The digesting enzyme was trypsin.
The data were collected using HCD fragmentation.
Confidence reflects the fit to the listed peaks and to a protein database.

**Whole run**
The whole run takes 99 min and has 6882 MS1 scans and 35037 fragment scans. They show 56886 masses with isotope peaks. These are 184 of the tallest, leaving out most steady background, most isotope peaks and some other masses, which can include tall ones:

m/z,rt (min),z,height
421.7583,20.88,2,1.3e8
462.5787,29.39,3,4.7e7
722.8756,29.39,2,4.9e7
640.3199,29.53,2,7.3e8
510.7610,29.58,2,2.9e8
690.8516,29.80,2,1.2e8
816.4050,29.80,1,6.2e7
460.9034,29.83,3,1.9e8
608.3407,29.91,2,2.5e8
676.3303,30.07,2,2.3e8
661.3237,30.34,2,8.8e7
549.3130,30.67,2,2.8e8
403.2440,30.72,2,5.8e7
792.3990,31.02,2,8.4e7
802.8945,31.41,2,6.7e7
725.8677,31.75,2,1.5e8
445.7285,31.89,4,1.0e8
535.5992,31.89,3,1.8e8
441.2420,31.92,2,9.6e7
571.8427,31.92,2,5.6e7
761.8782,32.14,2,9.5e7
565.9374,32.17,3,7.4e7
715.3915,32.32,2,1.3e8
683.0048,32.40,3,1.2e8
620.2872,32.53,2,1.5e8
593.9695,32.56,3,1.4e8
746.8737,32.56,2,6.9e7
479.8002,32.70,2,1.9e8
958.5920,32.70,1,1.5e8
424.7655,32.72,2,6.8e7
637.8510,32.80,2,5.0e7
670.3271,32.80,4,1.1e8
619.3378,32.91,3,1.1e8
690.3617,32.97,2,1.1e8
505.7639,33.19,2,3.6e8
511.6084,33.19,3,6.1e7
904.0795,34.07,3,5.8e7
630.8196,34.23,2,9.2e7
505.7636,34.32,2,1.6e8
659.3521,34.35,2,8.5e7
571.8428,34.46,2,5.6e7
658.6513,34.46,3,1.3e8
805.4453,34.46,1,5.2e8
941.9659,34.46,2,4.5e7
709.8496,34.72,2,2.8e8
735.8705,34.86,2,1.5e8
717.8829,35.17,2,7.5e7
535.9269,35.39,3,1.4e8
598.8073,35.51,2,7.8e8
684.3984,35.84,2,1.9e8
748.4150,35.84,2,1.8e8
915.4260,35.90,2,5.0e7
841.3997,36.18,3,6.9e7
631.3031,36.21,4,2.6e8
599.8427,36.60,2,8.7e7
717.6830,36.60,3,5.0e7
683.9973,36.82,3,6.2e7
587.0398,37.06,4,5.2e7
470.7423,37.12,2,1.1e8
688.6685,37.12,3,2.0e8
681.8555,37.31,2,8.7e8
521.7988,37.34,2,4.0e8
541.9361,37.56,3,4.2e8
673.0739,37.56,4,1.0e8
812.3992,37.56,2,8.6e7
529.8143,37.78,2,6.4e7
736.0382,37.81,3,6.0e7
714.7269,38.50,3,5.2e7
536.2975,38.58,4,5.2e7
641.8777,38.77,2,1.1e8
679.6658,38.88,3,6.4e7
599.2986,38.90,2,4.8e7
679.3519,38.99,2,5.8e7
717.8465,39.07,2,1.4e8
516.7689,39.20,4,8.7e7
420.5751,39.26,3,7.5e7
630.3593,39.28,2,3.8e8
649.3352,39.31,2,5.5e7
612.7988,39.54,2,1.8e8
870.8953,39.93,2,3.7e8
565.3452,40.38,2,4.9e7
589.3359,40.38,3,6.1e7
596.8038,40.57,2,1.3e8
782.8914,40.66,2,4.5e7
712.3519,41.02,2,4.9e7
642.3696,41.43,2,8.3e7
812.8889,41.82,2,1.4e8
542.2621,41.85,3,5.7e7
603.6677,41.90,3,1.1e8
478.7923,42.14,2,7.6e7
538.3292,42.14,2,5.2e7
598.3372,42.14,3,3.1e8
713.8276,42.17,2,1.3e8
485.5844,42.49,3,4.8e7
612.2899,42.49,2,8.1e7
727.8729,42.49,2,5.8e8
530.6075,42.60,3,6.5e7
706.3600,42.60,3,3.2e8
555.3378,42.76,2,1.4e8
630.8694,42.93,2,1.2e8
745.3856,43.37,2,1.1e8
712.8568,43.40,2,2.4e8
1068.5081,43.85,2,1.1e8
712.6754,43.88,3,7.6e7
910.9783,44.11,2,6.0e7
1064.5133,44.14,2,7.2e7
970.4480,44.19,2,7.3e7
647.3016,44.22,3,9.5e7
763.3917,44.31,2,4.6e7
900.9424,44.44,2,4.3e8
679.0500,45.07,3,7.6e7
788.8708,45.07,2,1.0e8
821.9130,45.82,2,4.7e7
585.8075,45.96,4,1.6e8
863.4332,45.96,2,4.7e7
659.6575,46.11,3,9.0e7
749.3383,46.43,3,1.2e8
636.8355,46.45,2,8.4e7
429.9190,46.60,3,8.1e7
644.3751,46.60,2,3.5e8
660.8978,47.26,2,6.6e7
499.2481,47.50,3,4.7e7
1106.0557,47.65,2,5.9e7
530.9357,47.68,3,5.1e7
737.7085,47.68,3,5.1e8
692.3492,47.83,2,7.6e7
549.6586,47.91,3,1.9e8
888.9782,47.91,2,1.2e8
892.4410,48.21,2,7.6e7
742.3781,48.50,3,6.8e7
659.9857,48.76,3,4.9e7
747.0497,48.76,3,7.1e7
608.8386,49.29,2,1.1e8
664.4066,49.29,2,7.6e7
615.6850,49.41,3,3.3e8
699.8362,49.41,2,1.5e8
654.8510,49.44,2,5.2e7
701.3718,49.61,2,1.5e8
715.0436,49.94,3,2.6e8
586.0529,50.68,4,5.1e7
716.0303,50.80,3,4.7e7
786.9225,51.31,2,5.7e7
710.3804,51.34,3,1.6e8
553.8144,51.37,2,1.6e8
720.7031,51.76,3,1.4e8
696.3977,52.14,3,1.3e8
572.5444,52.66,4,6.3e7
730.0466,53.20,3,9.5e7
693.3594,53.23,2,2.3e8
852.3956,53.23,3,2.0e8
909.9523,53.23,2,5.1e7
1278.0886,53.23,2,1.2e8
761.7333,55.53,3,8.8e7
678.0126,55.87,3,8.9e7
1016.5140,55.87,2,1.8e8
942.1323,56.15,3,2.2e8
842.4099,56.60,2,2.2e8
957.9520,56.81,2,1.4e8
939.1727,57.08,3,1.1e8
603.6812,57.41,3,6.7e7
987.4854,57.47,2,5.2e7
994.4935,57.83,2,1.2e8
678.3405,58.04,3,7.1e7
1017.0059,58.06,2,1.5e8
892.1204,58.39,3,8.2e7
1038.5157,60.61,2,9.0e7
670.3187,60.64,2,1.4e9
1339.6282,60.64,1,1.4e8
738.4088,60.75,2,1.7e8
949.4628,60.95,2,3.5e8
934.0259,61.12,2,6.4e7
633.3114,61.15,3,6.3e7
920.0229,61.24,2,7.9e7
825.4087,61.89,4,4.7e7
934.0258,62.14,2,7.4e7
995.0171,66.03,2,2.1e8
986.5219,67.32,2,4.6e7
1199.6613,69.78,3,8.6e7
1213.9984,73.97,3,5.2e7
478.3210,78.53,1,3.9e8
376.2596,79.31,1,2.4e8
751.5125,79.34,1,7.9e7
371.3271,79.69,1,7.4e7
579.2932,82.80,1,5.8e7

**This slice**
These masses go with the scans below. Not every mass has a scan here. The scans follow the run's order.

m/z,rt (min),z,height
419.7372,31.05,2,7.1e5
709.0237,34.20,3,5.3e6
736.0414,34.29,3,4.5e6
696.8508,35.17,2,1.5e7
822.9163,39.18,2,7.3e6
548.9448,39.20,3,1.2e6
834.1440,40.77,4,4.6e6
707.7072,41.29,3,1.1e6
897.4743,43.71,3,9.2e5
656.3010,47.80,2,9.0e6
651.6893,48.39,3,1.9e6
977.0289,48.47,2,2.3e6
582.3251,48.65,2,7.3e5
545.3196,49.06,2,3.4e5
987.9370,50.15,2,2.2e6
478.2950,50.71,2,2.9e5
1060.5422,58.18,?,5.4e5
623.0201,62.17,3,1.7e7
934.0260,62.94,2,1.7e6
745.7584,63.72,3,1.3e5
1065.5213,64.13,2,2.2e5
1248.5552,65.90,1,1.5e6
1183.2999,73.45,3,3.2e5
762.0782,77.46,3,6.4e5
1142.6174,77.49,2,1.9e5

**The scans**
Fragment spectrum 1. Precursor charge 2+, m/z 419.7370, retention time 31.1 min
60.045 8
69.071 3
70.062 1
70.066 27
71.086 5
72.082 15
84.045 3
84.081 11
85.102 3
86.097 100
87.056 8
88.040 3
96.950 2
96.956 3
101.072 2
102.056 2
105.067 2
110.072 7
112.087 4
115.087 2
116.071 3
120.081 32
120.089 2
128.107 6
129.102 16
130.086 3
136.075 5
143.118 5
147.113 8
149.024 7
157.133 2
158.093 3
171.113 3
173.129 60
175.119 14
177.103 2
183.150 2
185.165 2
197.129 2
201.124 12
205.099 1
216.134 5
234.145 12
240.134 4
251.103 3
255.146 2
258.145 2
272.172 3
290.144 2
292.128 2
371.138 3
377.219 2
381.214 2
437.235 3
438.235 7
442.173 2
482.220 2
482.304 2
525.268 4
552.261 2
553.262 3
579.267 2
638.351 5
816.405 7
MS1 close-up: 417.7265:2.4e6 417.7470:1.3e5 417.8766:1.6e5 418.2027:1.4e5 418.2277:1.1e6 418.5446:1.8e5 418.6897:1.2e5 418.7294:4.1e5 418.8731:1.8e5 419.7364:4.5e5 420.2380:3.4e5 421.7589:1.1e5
Peak annotations: y1 (147.113), y2 (234.145), y3 (381.214), y4 (438.235), y5 (525.268), y6 (638.351), b2 (201.124), y1-18 (129.102), y1-17 (130.086), y2-18 (216.134), a1 (60.045), a2 (173.129), int GF-28 (177.103), int GF (205.099), int LSG-18 (240.134), int LSG (258.145), int SGF (292.128), Imm-K-17 (84.081), Imm-L/I (86.097), Imm-F (120.081)
Peptide call: SLLSGFSK, probability 45%; else SILSGFSK, probability 45%

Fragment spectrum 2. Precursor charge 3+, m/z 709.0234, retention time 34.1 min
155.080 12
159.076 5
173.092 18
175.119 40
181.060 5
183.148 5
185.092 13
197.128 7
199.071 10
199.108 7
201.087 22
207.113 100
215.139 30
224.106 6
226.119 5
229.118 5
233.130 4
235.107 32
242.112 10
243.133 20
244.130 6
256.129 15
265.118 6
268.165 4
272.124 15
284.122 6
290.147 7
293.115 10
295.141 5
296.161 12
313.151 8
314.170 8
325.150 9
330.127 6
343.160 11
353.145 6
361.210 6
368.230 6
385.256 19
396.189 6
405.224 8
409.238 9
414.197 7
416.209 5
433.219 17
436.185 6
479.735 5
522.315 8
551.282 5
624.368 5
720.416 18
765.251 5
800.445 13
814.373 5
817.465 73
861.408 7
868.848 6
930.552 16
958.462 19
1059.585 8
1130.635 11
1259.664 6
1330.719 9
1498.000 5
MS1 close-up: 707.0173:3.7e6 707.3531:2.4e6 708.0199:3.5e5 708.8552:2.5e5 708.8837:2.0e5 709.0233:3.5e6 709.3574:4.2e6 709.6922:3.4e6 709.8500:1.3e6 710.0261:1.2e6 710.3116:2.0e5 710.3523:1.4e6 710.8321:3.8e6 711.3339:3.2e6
Peak annotations: y1 (175.119), y3 (385.256), y4 (522.315), y6 (720.416), y7 (817.465), y7^2 (409.238), y8 (930.552), y9 (1059.585), y10 (1130.635), y11 (1259.664), y12 (1330.719), b2 (235.107), y3-17 (368.230), y7-17 (800.445), a2 (207.113), int AT-18 (155.080), int SA (159.076), int AT (173.092), int PT (199.108), int AE (201.087), int EL-28 (215.139), int TAA-18 (226.119), int EL (243.133), int TAA (244.130), int YE-28 (265.118), int AAE (272.124), int YE (293.115), int PPT (296.161), int AEL (314.170), int EAE (330.127), int AAEA (343.160), int PPTH (433.219)
Peptide call: AYESATTAAEAELPPTHPIR, probability 99%

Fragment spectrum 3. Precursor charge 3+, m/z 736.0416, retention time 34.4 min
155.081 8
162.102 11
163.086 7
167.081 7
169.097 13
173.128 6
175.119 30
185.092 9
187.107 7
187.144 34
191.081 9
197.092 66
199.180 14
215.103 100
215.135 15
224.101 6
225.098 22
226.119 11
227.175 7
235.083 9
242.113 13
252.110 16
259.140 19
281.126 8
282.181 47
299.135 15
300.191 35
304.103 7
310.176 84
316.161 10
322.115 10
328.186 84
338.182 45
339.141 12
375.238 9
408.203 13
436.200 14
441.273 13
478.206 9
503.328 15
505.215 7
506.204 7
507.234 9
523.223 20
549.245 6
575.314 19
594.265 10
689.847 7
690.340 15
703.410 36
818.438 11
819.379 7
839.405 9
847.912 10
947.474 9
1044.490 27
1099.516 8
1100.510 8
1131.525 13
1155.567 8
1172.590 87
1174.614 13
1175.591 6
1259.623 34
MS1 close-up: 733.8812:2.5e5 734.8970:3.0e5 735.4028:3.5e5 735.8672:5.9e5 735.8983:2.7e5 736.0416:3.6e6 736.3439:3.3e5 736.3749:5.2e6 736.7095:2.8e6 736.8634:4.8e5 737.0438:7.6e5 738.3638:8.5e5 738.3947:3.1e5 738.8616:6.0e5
Peak annotations: y4 (503.328), y6 (703.410), y7 (818.438), y8 (947.474), y10 (1172.590), y15^2 (847.912), b2 (215.103), b3 (328.186), b4 (441.273), b12 (1259.623), y10-17 (1155.567), y12-18^2 (689.847), y12-17^2 (690.340), y15-17^2 (839.405), b2-18 (197.092), b3-18 (310.176), a2 (187.107), a3 (300.191), int PS-18 (167.081), int AP (169.097), int PS (185.092), int LI-28 (199.180), int HS (225.098), int PQ (226.119), int LI (227.175), int NH (252.110), int PSN-18 (281.126), int IAP (282.181), int PSN (299.135), int SNH (339.141), int PSNHS (523.223)
Peptide call: (ac)-ATLIAPSNHSPQEDAESLRK, probability 90%

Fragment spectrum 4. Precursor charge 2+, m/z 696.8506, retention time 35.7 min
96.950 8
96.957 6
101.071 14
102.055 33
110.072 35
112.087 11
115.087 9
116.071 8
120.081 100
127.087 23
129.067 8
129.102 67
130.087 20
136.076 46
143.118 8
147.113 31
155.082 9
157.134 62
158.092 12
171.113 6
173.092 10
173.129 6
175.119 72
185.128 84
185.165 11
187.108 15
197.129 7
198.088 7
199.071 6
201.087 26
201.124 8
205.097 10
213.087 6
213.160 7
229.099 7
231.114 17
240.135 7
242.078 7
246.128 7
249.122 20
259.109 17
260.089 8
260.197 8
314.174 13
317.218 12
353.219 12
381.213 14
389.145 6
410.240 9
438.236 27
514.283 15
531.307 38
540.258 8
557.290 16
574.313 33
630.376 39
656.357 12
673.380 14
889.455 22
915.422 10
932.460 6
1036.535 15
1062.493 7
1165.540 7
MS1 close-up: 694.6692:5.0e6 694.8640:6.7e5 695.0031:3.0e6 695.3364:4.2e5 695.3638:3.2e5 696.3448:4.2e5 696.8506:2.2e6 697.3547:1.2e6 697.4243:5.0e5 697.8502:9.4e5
Peak annotations: y1 (175.119), y4 (574.313), y5 (673.380), y8 (932.460), b2 (185.128), b3 (314.174), y1-17 (158.092), y4-17 (557.290), y5-17 (656.357), y9-17 (1062.493), a2 (157.134), int GSD-18 (242.078), int GSD (260.089), Imm-E (102.055), Imm-R-17 (112.087), Imm-F (120.081)
Peptide call: IAEFGSDVPMK(carb)R, probability 60%; else something else, probability 40%

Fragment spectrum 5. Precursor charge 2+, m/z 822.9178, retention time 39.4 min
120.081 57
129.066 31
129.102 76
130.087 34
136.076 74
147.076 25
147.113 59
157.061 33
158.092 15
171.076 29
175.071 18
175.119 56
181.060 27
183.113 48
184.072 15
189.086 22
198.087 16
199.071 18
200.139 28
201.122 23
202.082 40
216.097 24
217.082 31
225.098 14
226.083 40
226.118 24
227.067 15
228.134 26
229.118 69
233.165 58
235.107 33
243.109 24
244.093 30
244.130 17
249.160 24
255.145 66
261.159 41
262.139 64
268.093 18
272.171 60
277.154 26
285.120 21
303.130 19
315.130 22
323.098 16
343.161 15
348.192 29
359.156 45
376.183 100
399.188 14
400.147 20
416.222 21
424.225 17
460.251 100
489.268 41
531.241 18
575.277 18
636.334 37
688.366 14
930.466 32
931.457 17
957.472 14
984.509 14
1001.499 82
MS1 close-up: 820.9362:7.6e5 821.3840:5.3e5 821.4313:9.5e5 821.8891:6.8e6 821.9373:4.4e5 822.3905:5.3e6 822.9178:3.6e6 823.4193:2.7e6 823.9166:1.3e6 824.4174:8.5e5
Peak annotations: y1 (175.119), y2 (272.171), y4 (460.251), y5 (575.277), y6 (688.366), y8 (930.466), y9 (1001.499), b2 (229.118), b5 (531.241), b9 (957.472), y1-17 (158.092), y2-17 (255.145), b4-18 (399.188), a2 (201.122), int TSN-18 (285.120), int TSN (303.130)
Peptide call: LDTSNIANQLDSTPR, probability 90%

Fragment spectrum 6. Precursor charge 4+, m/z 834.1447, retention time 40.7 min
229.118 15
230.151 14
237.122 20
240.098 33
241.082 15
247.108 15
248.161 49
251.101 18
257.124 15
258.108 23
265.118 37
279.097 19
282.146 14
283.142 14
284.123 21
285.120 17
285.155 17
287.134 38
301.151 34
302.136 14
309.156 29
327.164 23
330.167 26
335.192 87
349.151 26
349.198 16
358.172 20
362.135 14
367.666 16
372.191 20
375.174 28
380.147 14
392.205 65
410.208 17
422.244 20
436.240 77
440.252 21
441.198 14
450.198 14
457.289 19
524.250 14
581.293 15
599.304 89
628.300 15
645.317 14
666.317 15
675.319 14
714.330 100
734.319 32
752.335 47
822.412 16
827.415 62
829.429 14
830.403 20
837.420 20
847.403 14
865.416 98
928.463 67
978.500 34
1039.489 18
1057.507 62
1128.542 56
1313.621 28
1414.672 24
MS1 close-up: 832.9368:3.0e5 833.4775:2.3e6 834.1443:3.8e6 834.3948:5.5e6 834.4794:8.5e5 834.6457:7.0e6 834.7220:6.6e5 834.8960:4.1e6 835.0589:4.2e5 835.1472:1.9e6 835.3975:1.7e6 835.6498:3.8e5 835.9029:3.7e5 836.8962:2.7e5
Peak annotations: y2 (248.161), y3 (335.192), y4 (436.240), y5 (599.304), y6 (714.330), y7 (827.415), y8 (928.463), y9 (1057.507), y10 (1128.542), y12 (1313.621), y13 (1414.672), y2-18 (230.151), y5-18 (581.293), int LD (229.118), int YT-28 (237.122), int YT-18 (247.108), int DY-28 (251.101), int GQA (257.124), int YT (265.118), int DY (279.097), int SVN-18 (283.142), int AET-18 (284.123), int VNA (285.155), int TGQ (287.134), int SVN (301.151), int AET (302.136), int TLD (330.167), int NAY (349.151), int TGQA (358.172), int DYT-18 (362.135), int SVNA (372.191), int DYT (380.147), int NAYT (450.198)
Peptide call: HMK(succ)EGSSIINSTSVNAYTGQAETLDYTSTK, probability 30%; else something else, probability 70%

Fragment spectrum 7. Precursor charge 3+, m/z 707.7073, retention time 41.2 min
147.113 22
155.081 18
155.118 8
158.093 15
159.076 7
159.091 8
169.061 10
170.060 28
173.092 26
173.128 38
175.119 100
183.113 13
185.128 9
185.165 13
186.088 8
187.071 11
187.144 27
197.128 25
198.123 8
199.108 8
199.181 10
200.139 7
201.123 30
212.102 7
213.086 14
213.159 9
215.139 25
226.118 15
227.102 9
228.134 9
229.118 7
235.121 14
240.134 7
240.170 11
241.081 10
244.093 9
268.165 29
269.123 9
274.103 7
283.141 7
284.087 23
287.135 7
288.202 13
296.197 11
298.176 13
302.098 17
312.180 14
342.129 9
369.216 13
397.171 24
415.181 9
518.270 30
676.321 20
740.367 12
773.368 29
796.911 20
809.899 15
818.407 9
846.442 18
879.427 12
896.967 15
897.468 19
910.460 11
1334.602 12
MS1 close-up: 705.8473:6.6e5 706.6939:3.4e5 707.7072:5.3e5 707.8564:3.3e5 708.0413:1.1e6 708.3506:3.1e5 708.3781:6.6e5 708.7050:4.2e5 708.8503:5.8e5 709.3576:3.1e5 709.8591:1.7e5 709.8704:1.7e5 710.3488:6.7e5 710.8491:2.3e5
Peak annotations: nothing assigned
Peptide call: unknown

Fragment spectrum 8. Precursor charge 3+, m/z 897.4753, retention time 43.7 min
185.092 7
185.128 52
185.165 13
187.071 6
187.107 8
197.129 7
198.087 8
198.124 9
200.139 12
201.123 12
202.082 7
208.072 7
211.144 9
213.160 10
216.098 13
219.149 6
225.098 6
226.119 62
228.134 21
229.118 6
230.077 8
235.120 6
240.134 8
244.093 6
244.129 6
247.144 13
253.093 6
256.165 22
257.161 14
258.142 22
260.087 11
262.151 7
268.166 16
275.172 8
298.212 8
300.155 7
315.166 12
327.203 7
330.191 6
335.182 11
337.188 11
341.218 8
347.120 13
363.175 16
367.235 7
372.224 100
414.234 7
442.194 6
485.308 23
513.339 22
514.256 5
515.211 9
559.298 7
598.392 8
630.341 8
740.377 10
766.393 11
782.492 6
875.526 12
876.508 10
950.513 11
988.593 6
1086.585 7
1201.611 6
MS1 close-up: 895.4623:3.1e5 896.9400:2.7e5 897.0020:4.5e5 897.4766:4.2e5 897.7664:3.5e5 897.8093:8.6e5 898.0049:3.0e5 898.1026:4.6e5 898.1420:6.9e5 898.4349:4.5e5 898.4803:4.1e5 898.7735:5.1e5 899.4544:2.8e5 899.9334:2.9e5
Peak annotations: y2 (275.172), y3 (372.224), y4 (485.308), y5 (598.392), b2 (185.128), b3 (256.165), b7 (740.377), b9 (950.513), y2-18 (257.161), y2-17 (258.142), int IAI (298.212), int QSV (315.166), int VQV (327.203), int QVI (341.218), int SVQV (414.234), int PSTND (515.211)
Peptide call: AIAIM(ox)SHPIPSTNDSQSVQVILPQK, probability 85%; else AIAIMSH(ox)PIPSTNDSQSVQVILPQK, probability 5%

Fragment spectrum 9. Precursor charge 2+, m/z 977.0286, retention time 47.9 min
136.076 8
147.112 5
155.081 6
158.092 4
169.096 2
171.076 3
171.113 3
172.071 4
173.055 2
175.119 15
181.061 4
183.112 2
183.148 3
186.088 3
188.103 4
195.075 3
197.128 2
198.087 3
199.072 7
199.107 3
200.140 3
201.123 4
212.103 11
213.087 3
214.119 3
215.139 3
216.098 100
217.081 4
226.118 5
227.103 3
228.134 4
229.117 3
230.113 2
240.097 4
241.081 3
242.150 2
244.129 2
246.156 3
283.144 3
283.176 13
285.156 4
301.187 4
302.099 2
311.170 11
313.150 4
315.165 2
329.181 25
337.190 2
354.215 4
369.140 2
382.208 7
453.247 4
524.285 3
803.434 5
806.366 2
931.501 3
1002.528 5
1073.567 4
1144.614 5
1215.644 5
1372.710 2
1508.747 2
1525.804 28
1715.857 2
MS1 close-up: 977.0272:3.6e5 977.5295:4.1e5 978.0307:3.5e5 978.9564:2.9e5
Peak annotations: y1 (175.119), y2 (246.156), y8 (803.434), y9 (931.501), y10 (1002.528), y11 (1073.567), y12 (1144.614), y13 (1215.644), y17 (1525.804), b2 (216.098), b3 (329.181), y1-17 (158.092), b2-18 (198.087), b2-17 (199.072), b3-18 (311.170), a2 (188.103), a3 (301.187), int PG (155.081), int VA (171.113), int NA (186.088), int VP (197.128), int NI-28 (200.140), int PGG (212.103), int GGV (214.119), int TL (215.139), int AAT-18 (226.118), int NI (228.134), int SAA (230.113), int VAA (242.150), int AAT (244.129), int GGVA (285.156), int PGGVA (382.208), int PGGVAA (453.247)
Peptide call: TNIVPGGVAAAAQSAATLNAR, probability 99%

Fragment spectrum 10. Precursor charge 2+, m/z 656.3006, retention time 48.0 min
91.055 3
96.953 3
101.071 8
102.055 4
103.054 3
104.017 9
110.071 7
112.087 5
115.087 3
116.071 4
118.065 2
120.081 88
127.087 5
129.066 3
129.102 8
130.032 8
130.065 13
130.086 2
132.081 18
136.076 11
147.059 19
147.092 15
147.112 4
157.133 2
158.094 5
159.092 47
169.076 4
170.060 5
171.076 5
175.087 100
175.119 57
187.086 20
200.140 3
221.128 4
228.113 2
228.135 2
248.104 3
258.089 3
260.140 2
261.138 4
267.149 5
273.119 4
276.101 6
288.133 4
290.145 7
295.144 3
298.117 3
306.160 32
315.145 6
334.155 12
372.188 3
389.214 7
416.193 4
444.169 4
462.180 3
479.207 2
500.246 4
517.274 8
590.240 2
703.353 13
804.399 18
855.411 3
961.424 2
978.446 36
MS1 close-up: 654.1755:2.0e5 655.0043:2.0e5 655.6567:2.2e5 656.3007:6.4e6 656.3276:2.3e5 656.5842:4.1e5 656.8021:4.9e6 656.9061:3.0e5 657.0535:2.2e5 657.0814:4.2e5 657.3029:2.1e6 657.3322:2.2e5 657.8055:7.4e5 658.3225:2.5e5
Peak annotations: y1 (175.119), y2 (290.145), y3 (389.214), y4 (517.274), y5 (703.353), y6 (804.399), y7 (978.446), b2 (334.155), y1-17 (158.094), y2-17 (273.119), y3-17 (372.188), y4-17 (500.246), y7-17 (961.424), a2 (306.160), int QV-28 (200.140), int QV (228.135), int C(pam)T-28 (248.104), int C(pam)T-18 (258.089), int TW-28 (260.140), int C(pam)T (276.101), int TW (288.133), int WQ (315.145), int TWQ (416.193), int WC(pam)T-18 (444.169), int WC(pam)T (462.180), int C(pam)TWQ (590.240), Imm-Q (101.071), Imm-R-17 (112.087), Imm-F (120.081), Imm-W (159.092)
Peptide call: FWC(pam)TWQVDR, probability 90%

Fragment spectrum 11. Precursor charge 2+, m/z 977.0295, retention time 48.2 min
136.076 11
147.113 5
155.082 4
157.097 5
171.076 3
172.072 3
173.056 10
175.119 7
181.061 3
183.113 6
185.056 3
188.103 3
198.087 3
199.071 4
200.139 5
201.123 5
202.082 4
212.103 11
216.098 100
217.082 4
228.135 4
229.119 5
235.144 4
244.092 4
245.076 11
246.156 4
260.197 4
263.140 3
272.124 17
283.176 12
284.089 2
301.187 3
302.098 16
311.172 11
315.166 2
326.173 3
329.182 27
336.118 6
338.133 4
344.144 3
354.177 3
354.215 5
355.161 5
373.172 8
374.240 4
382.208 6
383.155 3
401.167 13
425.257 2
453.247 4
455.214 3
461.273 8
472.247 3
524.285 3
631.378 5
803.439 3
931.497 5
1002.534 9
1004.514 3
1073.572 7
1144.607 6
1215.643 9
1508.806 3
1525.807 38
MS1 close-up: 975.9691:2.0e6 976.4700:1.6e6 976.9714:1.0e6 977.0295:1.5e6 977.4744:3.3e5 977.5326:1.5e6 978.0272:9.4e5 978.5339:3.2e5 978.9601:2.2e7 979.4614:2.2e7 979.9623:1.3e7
The same precursor as scan 9 and at about the same time. The peaks in common include scan 9's y2, y8, y9, y10, y11, y12, y13 and y17.
Peak annotations: y1 (175.119), y2 (246.156), y8 (803.439), y9 (931.497), y10 (1002.534), y11 (1073.572), y12 (1144.607), y13 (1215.643), y17 (1525.807), b2 (216.098), b3 (329.182), b2-18 (198.087), b2-17 (199.071), b3-18 (311.172), a2 (188.103), a3 (301.187), int PG (155.082), int NI-28 (200.139), int PGG (212.103), int NI (228.135), int PGGVA (382.208), int PGGVAA (453.247)
Peptide call: TNIVPGGVAAAAQSAATLNAR, probability 99%
Apparently also in the isolation window: VGDEVYGDINEEGLSNLK, 2+, precursor 975.97. Ions: y1 (147.113), b2 (157.097), y2 (260.197), b3 (272.124), y3 (374.240), b4 (401.167), y4 (461.273), y6 (631.378)

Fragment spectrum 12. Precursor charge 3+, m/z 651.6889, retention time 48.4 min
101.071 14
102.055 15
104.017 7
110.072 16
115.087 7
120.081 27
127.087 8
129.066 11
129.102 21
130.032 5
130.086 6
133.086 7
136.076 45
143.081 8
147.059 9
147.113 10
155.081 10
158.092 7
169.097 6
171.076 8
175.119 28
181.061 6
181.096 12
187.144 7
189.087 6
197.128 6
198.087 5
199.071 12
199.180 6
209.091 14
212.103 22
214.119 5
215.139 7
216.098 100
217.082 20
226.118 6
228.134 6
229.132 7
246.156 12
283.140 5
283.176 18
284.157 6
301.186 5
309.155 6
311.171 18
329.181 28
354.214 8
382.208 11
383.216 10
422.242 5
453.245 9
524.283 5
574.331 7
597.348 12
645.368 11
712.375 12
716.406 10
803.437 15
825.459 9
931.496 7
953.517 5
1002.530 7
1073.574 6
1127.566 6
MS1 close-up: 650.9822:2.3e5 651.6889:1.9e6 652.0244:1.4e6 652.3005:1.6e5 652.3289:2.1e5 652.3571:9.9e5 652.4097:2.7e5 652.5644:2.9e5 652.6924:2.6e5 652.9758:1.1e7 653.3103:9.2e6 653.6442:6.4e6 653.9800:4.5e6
The same neutral mass as scan 11, at another charge and at about the same time. Shared peaks include that scan's b2, b3, y1, y2, y8, y9, y10 and y11.
Peak annotations: y1 (175.119), y2 (246.156), y5 (574.331), y6 (645.368), y7 (716.406), y8 (803.437), y9 (931.496), y10 (1002.530), y11 (1073.574), b2 (216.098), b3 (329.181), y1-17 (158.092), y2-17 (229.132), b2-18 (198.087), b2-17 (199.071), b3-18 (311.171), a3 (301.186), int PGG (212.103), int GGV (214.119), int GVA (228.134), int PGGVA (382.208), int PGGVAA (453.245), Imm-Q (101.071)
Peptide call: TNIVPGGVAAAAQSAATLNAR, probability 99%

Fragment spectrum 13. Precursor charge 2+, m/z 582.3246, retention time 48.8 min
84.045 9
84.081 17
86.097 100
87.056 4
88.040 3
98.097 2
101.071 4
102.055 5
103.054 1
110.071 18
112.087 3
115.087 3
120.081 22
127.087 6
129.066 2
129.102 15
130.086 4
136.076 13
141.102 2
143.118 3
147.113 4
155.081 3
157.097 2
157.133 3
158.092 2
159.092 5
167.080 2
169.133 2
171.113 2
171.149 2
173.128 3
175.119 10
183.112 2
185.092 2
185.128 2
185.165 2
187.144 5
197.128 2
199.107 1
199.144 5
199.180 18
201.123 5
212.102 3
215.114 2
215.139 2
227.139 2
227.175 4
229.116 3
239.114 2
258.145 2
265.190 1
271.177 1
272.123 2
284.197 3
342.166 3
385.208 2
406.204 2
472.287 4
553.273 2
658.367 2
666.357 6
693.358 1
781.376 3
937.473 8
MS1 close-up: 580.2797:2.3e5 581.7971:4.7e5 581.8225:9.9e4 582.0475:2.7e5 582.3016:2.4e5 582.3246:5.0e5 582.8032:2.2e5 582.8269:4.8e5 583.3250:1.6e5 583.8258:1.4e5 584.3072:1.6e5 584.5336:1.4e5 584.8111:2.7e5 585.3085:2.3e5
Peak annotations: nothing assigned
Peptide call: no peptide assigned

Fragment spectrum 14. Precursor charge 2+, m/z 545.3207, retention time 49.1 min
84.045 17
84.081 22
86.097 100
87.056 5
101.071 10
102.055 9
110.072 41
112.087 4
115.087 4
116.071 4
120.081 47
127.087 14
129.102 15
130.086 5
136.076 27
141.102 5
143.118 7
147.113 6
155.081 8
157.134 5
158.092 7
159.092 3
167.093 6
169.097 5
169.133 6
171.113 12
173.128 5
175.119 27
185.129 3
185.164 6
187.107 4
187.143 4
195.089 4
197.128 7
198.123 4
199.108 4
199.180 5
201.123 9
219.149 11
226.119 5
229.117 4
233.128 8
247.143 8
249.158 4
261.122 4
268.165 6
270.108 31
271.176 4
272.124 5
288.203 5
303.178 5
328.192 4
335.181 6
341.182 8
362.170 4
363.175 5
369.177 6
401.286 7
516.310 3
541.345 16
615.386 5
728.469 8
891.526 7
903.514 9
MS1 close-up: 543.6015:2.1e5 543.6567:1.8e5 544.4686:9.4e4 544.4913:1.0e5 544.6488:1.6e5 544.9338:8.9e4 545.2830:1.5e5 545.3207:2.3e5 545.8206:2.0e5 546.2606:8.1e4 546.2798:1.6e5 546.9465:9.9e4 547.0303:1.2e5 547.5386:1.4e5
Peak annotations: y1 (175.119), y2 (288.203), y3 (401.286), y4 (516.310), y5 (615.386), y6 (728.469), y7 (891.526), b2 (199.108), b3 (362.170), y1-17 (158.092), y2-17 (271.176), a2 (171.113), Imm-L/I (86.097), Imm-R-17 (112.087), Imm-Y (136.076)
Peptide call: TPYLVDIIR, probability 99%

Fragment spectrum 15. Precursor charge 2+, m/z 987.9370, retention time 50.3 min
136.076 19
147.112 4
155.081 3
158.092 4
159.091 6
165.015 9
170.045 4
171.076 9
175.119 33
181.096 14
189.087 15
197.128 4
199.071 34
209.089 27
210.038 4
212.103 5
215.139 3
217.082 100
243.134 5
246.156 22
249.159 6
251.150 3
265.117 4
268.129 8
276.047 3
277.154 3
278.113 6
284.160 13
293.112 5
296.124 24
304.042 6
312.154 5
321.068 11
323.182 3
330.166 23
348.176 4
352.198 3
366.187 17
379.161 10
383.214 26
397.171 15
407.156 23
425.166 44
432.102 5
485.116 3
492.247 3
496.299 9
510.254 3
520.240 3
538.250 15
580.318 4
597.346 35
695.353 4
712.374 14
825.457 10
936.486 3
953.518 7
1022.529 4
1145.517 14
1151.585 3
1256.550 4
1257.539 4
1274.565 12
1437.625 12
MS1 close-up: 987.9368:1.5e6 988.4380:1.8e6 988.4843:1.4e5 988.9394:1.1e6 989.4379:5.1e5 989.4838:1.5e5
Peak annotations: nothing assigned
Peptide call: none found

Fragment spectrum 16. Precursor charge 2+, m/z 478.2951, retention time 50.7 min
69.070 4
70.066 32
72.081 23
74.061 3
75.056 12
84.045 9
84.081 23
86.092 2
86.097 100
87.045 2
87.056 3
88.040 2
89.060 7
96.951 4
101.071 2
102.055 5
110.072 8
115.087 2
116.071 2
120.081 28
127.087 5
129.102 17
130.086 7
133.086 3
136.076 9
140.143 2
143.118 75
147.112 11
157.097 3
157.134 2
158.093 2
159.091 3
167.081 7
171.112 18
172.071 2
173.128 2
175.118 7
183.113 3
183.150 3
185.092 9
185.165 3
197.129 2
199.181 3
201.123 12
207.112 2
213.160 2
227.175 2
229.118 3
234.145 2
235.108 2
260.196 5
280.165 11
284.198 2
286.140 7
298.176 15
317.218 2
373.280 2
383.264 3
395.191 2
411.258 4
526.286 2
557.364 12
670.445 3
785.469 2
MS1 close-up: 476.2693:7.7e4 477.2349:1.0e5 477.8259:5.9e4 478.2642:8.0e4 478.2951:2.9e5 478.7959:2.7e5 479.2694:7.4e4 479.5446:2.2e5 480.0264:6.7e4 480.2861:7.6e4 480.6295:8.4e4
Peak annotations: y1 (147.112), y2 (260.196), y3 (373.280), y5 (557.364), y6 (670.445), y7 (785.469), b2 (171.112), b3 (286.140), y1-18 (129.102), y1-17 (130.086), a2 (143.118), int PS-28 (157.097), int PS-18 (167.081), int SL-28 (173.128), int SL-18 (183.113), int PS (185.092), int LL-28 (199.181), int SL (201.123), int LL (227.175), int ID (229.118), int IPS-18 (280.165), int IPS (298.176), int IPSL (411.258), Imm-P (70.066), Imm-K-17 (84.081), Imm-L/I (86.097), Imm-D (88.040)
Peptide call: GIDIPSLLK, probability 98%

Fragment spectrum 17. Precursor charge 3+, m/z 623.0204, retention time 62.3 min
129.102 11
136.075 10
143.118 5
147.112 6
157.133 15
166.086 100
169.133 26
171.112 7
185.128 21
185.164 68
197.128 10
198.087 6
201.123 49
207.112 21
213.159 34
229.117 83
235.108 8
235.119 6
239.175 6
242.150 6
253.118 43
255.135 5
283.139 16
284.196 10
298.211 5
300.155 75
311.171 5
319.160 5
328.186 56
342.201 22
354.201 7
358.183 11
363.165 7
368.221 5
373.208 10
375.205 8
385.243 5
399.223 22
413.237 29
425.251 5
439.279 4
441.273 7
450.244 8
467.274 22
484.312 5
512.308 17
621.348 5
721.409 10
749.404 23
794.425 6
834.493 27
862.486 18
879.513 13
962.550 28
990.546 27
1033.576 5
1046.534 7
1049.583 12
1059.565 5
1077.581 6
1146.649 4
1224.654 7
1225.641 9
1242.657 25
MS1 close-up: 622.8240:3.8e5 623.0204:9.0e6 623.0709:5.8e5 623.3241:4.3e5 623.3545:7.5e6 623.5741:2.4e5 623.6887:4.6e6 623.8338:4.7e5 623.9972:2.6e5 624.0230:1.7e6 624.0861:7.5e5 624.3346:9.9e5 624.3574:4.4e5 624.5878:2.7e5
Peak annotations: y1 (166.086), y2 (253.118), y9 (1046.534), y11 (1242.657), b2 (213.159), b3 (328.186), b4 (441.273), b5 (512.308), y2-18 (235.108), y3-18 (363.165), y11-18 (1224.654), a2 (185.164), a5 (484.312), int PGQ (283.139), int LAI (298.211), int DLA (300.155), int PVN (311.171), int LDL (342.201), int LDLA (413.237), int PVNR (467.274), int PVNRPG (621.348)
Peptide call: VLDLAIPVNRPGQLQSF, probability 35%; else VLDLAIPVNRPGQIQSF, probability 30%; else VLDLALPVNRPGQLQSF, probability 30%

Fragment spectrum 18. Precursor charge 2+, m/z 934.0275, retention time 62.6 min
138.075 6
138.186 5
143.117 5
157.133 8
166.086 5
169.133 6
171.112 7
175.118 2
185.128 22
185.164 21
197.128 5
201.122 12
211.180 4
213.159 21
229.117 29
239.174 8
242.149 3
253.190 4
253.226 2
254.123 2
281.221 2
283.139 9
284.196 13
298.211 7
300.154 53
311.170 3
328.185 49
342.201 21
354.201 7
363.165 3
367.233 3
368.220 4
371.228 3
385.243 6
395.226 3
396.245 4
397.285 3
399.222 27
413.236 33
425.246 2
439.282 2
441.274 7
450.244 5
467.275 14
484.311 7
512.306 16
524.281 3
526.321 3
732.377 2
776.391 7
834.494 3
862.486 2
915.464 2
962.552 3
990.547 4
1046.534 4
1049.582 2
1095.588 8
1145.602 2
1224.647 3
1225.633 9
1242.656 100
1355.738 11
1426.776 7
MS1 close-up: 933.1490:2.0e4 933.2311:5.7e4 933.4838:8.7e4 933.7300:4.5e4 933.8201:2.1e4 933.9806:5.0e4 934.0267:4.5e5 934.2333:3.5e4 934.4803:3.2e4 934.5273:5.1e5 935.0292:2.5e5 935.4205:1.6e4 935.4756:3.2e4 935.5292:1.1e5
Peak annotations: y1 (166.086), y7 (776.391), y9 (1046.534), y10 (1145.602), y11 (1242.656), y12 (1355.738), y13 (1426.776), b2 (213.159), b3 (328.185), b4 (441.274), b5 (512.306), y3-18 (363.165), y8-17 (915.464), y11-18 (1224.647), y11-17 (1225.633), a2 (185.164), a5 (484.311), int LA-28 (157.133), int PV-28 (169.133), int LA (185.128), int PV (197.128), int LD-28 (201.122), int LD (229.117), int QL (242.149), int PGQ (283.139), int LAI (298.211), int DLA (300.154), int PVN (311.170), int LDL (342.201), int LDLA (413.236), int PGQLQ (524.281)
Peptide call: VLDLAIPVNRPGQLQSF, probability 35%; else VLDLAIPVNRPGQIQSF, probability 30%; else VLDLALPVNRPGQLQSF, probability 30%

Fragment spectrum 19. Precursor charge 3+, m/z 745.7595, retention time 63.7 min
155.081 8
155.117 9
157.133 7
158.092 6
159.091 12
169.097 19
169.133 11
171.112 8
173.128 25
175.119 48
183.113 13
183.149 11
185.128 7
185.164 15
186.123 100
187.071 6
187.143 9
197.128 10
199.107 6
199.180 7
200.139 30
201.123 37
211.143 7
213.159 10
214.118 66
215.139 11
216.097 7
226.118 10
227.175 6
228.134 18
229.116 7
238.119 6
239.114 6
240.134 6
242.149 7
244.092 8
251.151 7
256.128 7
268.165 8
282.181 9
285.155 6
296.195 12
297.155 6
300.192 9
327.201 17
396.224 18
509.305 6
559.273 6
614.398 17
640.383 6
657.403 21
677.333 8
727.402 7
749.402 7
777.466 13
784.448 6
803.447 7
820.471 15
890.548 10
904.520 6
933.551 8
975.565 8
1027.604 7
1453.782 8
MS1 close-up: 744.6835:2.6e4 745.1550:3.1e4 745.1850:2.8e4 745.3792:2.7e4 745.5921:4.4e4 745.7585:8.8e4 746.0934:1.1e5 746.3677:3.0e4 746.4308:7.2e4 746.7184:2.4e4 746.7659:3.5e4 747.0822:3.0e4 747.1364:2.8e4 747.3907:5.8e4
Peak annotations: nothing assigned
Peptide call: no reliable match

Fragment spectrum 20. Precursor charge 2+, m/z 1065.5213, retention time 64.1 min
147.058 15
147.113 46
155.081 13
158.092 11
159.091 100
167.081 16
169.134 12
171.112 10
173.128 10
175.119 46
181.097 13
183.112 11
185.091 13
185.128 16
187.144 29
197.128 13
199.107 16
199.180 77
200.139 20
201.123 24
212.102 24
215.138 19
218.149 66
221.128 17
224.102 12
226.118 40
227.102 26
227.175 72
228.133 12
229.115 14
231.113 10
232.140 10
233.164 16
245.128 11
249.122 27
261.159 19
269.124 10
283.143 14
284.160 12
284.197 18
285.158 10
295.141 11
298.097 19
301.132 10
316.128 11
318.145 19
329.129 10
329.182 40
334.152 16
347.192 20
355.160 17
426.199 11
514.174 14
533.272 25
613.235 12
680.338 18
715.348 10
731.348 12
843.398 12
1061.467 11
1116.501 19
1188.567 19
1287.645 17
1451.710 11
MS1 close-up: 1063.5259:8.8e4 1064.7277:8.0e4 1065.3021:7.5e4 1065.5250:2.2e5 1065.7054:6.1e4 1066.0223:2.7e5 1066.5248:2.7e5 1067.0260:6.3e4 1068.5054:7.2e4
Peak annotations: y1 (147.113), y2 (218.149), y3 (347.192), y4 (533.272), y5 (680.338), y6 (843.398), b2 (227.175), b10 (1188.567), b11 (1287.645), y2-18 (200.139), y2-17 (201.123), y3-18 (329.182), a2 (199.180), int FT-28 (221.128), int FT-18 (231.113), int LF-28 (233.164), int FT (249.122), int LF (261.159), int C(cam)H (298.097), int WE (316.128), int FW (334.152), int C(cam)HTD (514.174), Imm-W (159.091)
Peptide call: ILFTSLC(cam)HTDVYFWEAK, probability 95%

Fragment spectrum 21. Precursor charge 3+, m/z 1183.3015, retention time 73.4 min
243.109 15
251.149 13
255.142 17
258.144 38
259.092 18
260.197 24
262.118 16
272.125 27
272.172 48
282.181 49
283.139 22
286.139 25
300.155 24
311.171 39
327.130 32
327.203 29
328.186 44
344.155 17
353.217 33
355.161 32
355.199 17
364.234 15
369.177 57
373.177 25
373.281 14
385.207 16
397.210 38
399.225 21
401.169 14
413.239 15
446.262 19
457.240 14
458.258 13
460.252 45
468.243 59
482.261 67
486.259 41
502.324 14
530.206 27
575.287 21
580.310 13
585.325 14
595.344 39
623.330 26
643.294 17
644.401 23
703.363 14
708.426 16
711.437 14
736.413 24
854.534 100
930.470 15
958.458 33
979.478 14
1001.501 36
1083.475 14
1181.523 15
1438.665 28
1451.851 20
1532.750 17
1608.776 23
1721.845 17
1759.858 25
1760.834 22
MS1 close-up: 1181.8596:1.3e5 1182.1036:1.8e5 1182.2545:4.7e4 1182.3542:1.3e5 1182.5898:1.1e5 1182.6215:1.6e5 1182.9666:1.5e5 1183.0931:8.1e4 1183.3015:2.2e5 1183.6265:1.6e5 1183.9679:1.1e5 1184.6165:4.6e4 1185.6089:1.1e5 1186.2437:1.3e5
Peak annotations: y2 (260.197), y3 (373.281), y4 (502.324), y6 (644.401), y8 (854.534), y14 (1451.851), b3 (328.186), b5 (486.259), b6 (585.325), b4-18 (397.210), b5-18 (468.243), b12-18 (1181.523), a5 (458.258), int VSA (258.144), int AAE (272.125), int PIA (282.181), int VAD (286.139), int NPV (311.171), int PIAA (353.217), int IHI (364.234), int STVP (385.207), int PIAAE (482.261), int PIAAEI (595.344), int PGAFIH (623.330)
Peptide call: DLVSAVADNC(cam)PGAFIHIISNPVNSTVPIAAEILK picked at isotope +2, probability 85%; else something else, probability 15%

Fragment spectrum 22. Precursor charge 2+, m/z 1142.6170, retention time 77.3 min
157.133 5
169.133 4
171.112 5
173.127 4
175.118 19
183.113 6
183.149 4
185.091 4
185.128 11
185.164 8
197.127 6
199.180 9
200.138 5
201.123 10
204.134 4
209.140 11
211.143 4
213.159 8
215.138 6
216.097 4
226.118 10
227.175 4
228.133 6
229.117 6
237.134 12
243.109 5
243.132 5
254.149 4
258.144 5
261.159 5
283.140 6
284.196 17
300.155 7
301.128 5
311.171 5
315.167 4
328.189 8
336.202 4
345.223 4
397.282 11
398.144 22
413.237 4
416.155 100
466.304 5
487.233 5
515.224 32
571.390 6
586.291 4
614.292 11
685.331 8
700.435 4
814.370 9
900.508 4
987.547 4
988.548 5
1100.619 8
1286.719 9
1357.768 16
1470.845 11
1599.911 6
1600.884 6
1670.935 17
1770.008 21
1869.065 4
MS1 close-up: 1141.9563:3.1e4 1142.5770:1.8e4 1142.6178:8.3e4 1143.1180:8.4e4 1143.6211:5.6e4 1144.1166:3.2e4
Peak annotations: y1 (175.118), y3 (345.223), y5 (571.390), y6 (700.435), y8 (900.508), y9 (987.547), y10 (1100.619), y12 (1286.719), y13 (1357.768), y14 (1470.845), y15 (1599.911), y16 (1670.935), y17 (1770.008), y18 (1869.065), b3 (416.155), b4 (515.224), b5 (614.292), b6 (685.331), b7 (814.370), b3-18 (398.144), int IA-28 (157.133), int VA (171.112), int LS-28 (173.127), int LS-18 (183.113), int IA (185.128), int VL-28 (185.164), int LL-28 (199.180), int LS (201.123), int HV-28 (209.140), int VL (213.159), int EI-28 (215.138), int LL (227.175), int HV (237.134), int EI (243.132), int ASV (258.144), int LAV (284.196), int VAE (300.155), int YH (301.128), int HVV (336.202), int LLAV (397.282), int VAEI (413.237), y9 isotope (988.548)
Peptide call: DYHVVAEIASVLSAEELLAVR, probability 99%

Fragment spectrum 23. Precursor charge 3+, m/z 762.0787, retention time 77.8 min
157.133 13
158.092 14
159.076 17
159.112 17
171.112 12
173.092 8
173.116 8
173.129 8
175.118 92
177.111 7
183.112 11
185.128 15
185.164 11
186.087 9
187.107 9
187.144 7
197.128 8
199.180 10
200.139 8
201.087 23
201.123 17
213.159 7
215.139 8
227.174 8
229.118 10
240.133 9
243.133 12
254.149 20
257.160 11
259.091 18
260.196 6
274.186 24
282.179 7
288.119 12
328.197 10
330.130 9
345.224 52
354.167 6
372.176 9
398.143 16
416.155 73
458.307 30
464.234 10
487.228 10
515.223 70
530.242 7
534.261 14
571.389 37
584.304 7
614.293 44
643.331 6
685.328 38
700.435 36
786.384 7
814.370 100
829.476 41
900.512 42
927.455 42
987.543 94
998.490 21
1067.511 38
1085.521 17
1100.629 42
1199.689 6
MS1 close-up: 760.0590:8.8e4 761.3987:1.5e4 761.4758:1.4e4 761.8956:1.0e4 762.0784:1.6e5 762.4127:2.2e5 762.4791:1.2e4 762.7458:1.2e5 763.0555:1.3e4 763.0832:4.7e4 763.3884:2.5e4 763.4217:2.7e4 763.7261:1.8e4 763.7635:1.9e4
The same neutral mass as scan 22, in a different charge state and at about the same time. Recurring here: that scan's b7, y1, y3, y5, y6, y8, y9 and y10.
Peak annotations: y1 (175.118), y2 (274.186), y3 (345.224), y3^2 (173.116), y4 (458.307), y5 (571.389), y6 (700.435), y7 (829.476), y8 (900.512), y9 (987.543), y10 (1100.629), y11 (1199.689), b3 (416.155), b4 (515.223), b5 (614.293), b6 (685.328), b7 (814.370), b8 (927.455), b8^2 (464.234), b9 (998.490), b10 (1085.521), y1-17 (158.092), y2-17 (257.160), y3-17 (328.197), b3-18 (398.143), b10-18 (1067.511), b10-18^2 (534.261), a4 (487.228), int IA-28 (157.133), int AS (159.076), int SV-28 (159.112), int VA (171.112), int AE-28 (173.092), int LS-28 (173.129), int LS-18 (183.112), int IA (185.128), int VL-28 (185.164), int SV (187.107), int LL-28 (199.180), int AE (201.087), int LS (201.123), int VL (213.159), int EI-28 (215.139), int LL (227.174), int EI (243.133), int EE (259.091), int SAE (288.119), int AEE (330.130), int EEL-18 (354.167), int EEL (372.176)
Peptide call: DYHVVAEIASVLSAEELLAVR, probability 99%

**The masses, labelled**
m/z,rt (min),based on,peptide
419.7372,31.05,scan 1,SLLSGFSK (I or L uncertain)
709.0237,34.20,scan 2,AYESATTAAEAELPPTHPIR
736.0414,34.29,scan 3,(ac)-ATLIAPSNHSPQEDAESLRK
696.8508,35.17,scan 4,IAEFGSDVPMK(carb)R (uncertain)
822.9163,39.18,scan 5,LDTSNIANQLDSTPR
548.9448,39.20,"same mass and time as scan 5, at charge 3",LDTSNIANQLDSTPR
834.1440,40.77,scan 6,HMK(succ)EGSSIINSTSVNAYTGQAETLDYTSTK (only a guess)
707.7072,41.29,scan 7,unassigned
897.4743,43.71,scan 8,AIAIM(ox)SHPIPSTNDSQSVQVILPQK (site uncertain)
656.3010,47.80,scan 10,FWC(pam)TWQVDR
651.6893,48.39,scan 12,TNIVPGGVAAAAQSAATLNAR
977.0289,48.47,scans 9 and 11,TNIVPGGVAAAAQSAATLNAR
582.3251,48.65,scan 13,unassigned
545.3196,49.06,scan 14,TPYLVDIIR
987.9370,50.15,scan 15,unassigned
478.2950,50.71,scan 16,GIDIPSLLK
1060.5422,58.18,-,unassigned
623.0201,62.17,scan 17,VLDLAIPVNRPGQLQSF (I or L uncertain)
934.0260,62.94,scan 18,VLDLAIPVNRPGQLQSF (I or L uncertain)
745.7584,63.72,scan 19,unassigned
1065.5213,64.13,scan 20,ILFTSLC(cam)HTDVYFWEAK
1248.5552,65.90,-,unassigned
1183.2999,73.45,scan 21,DLVSAVADNC(cam)PGAFIHIISNPVNSTVPIAAEILK picked at isotope +2
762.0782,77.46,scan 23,DYHVVAEIASVLSAEELLAVR
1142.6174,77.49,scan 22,DYHVVAEIASVLSAEELLAVR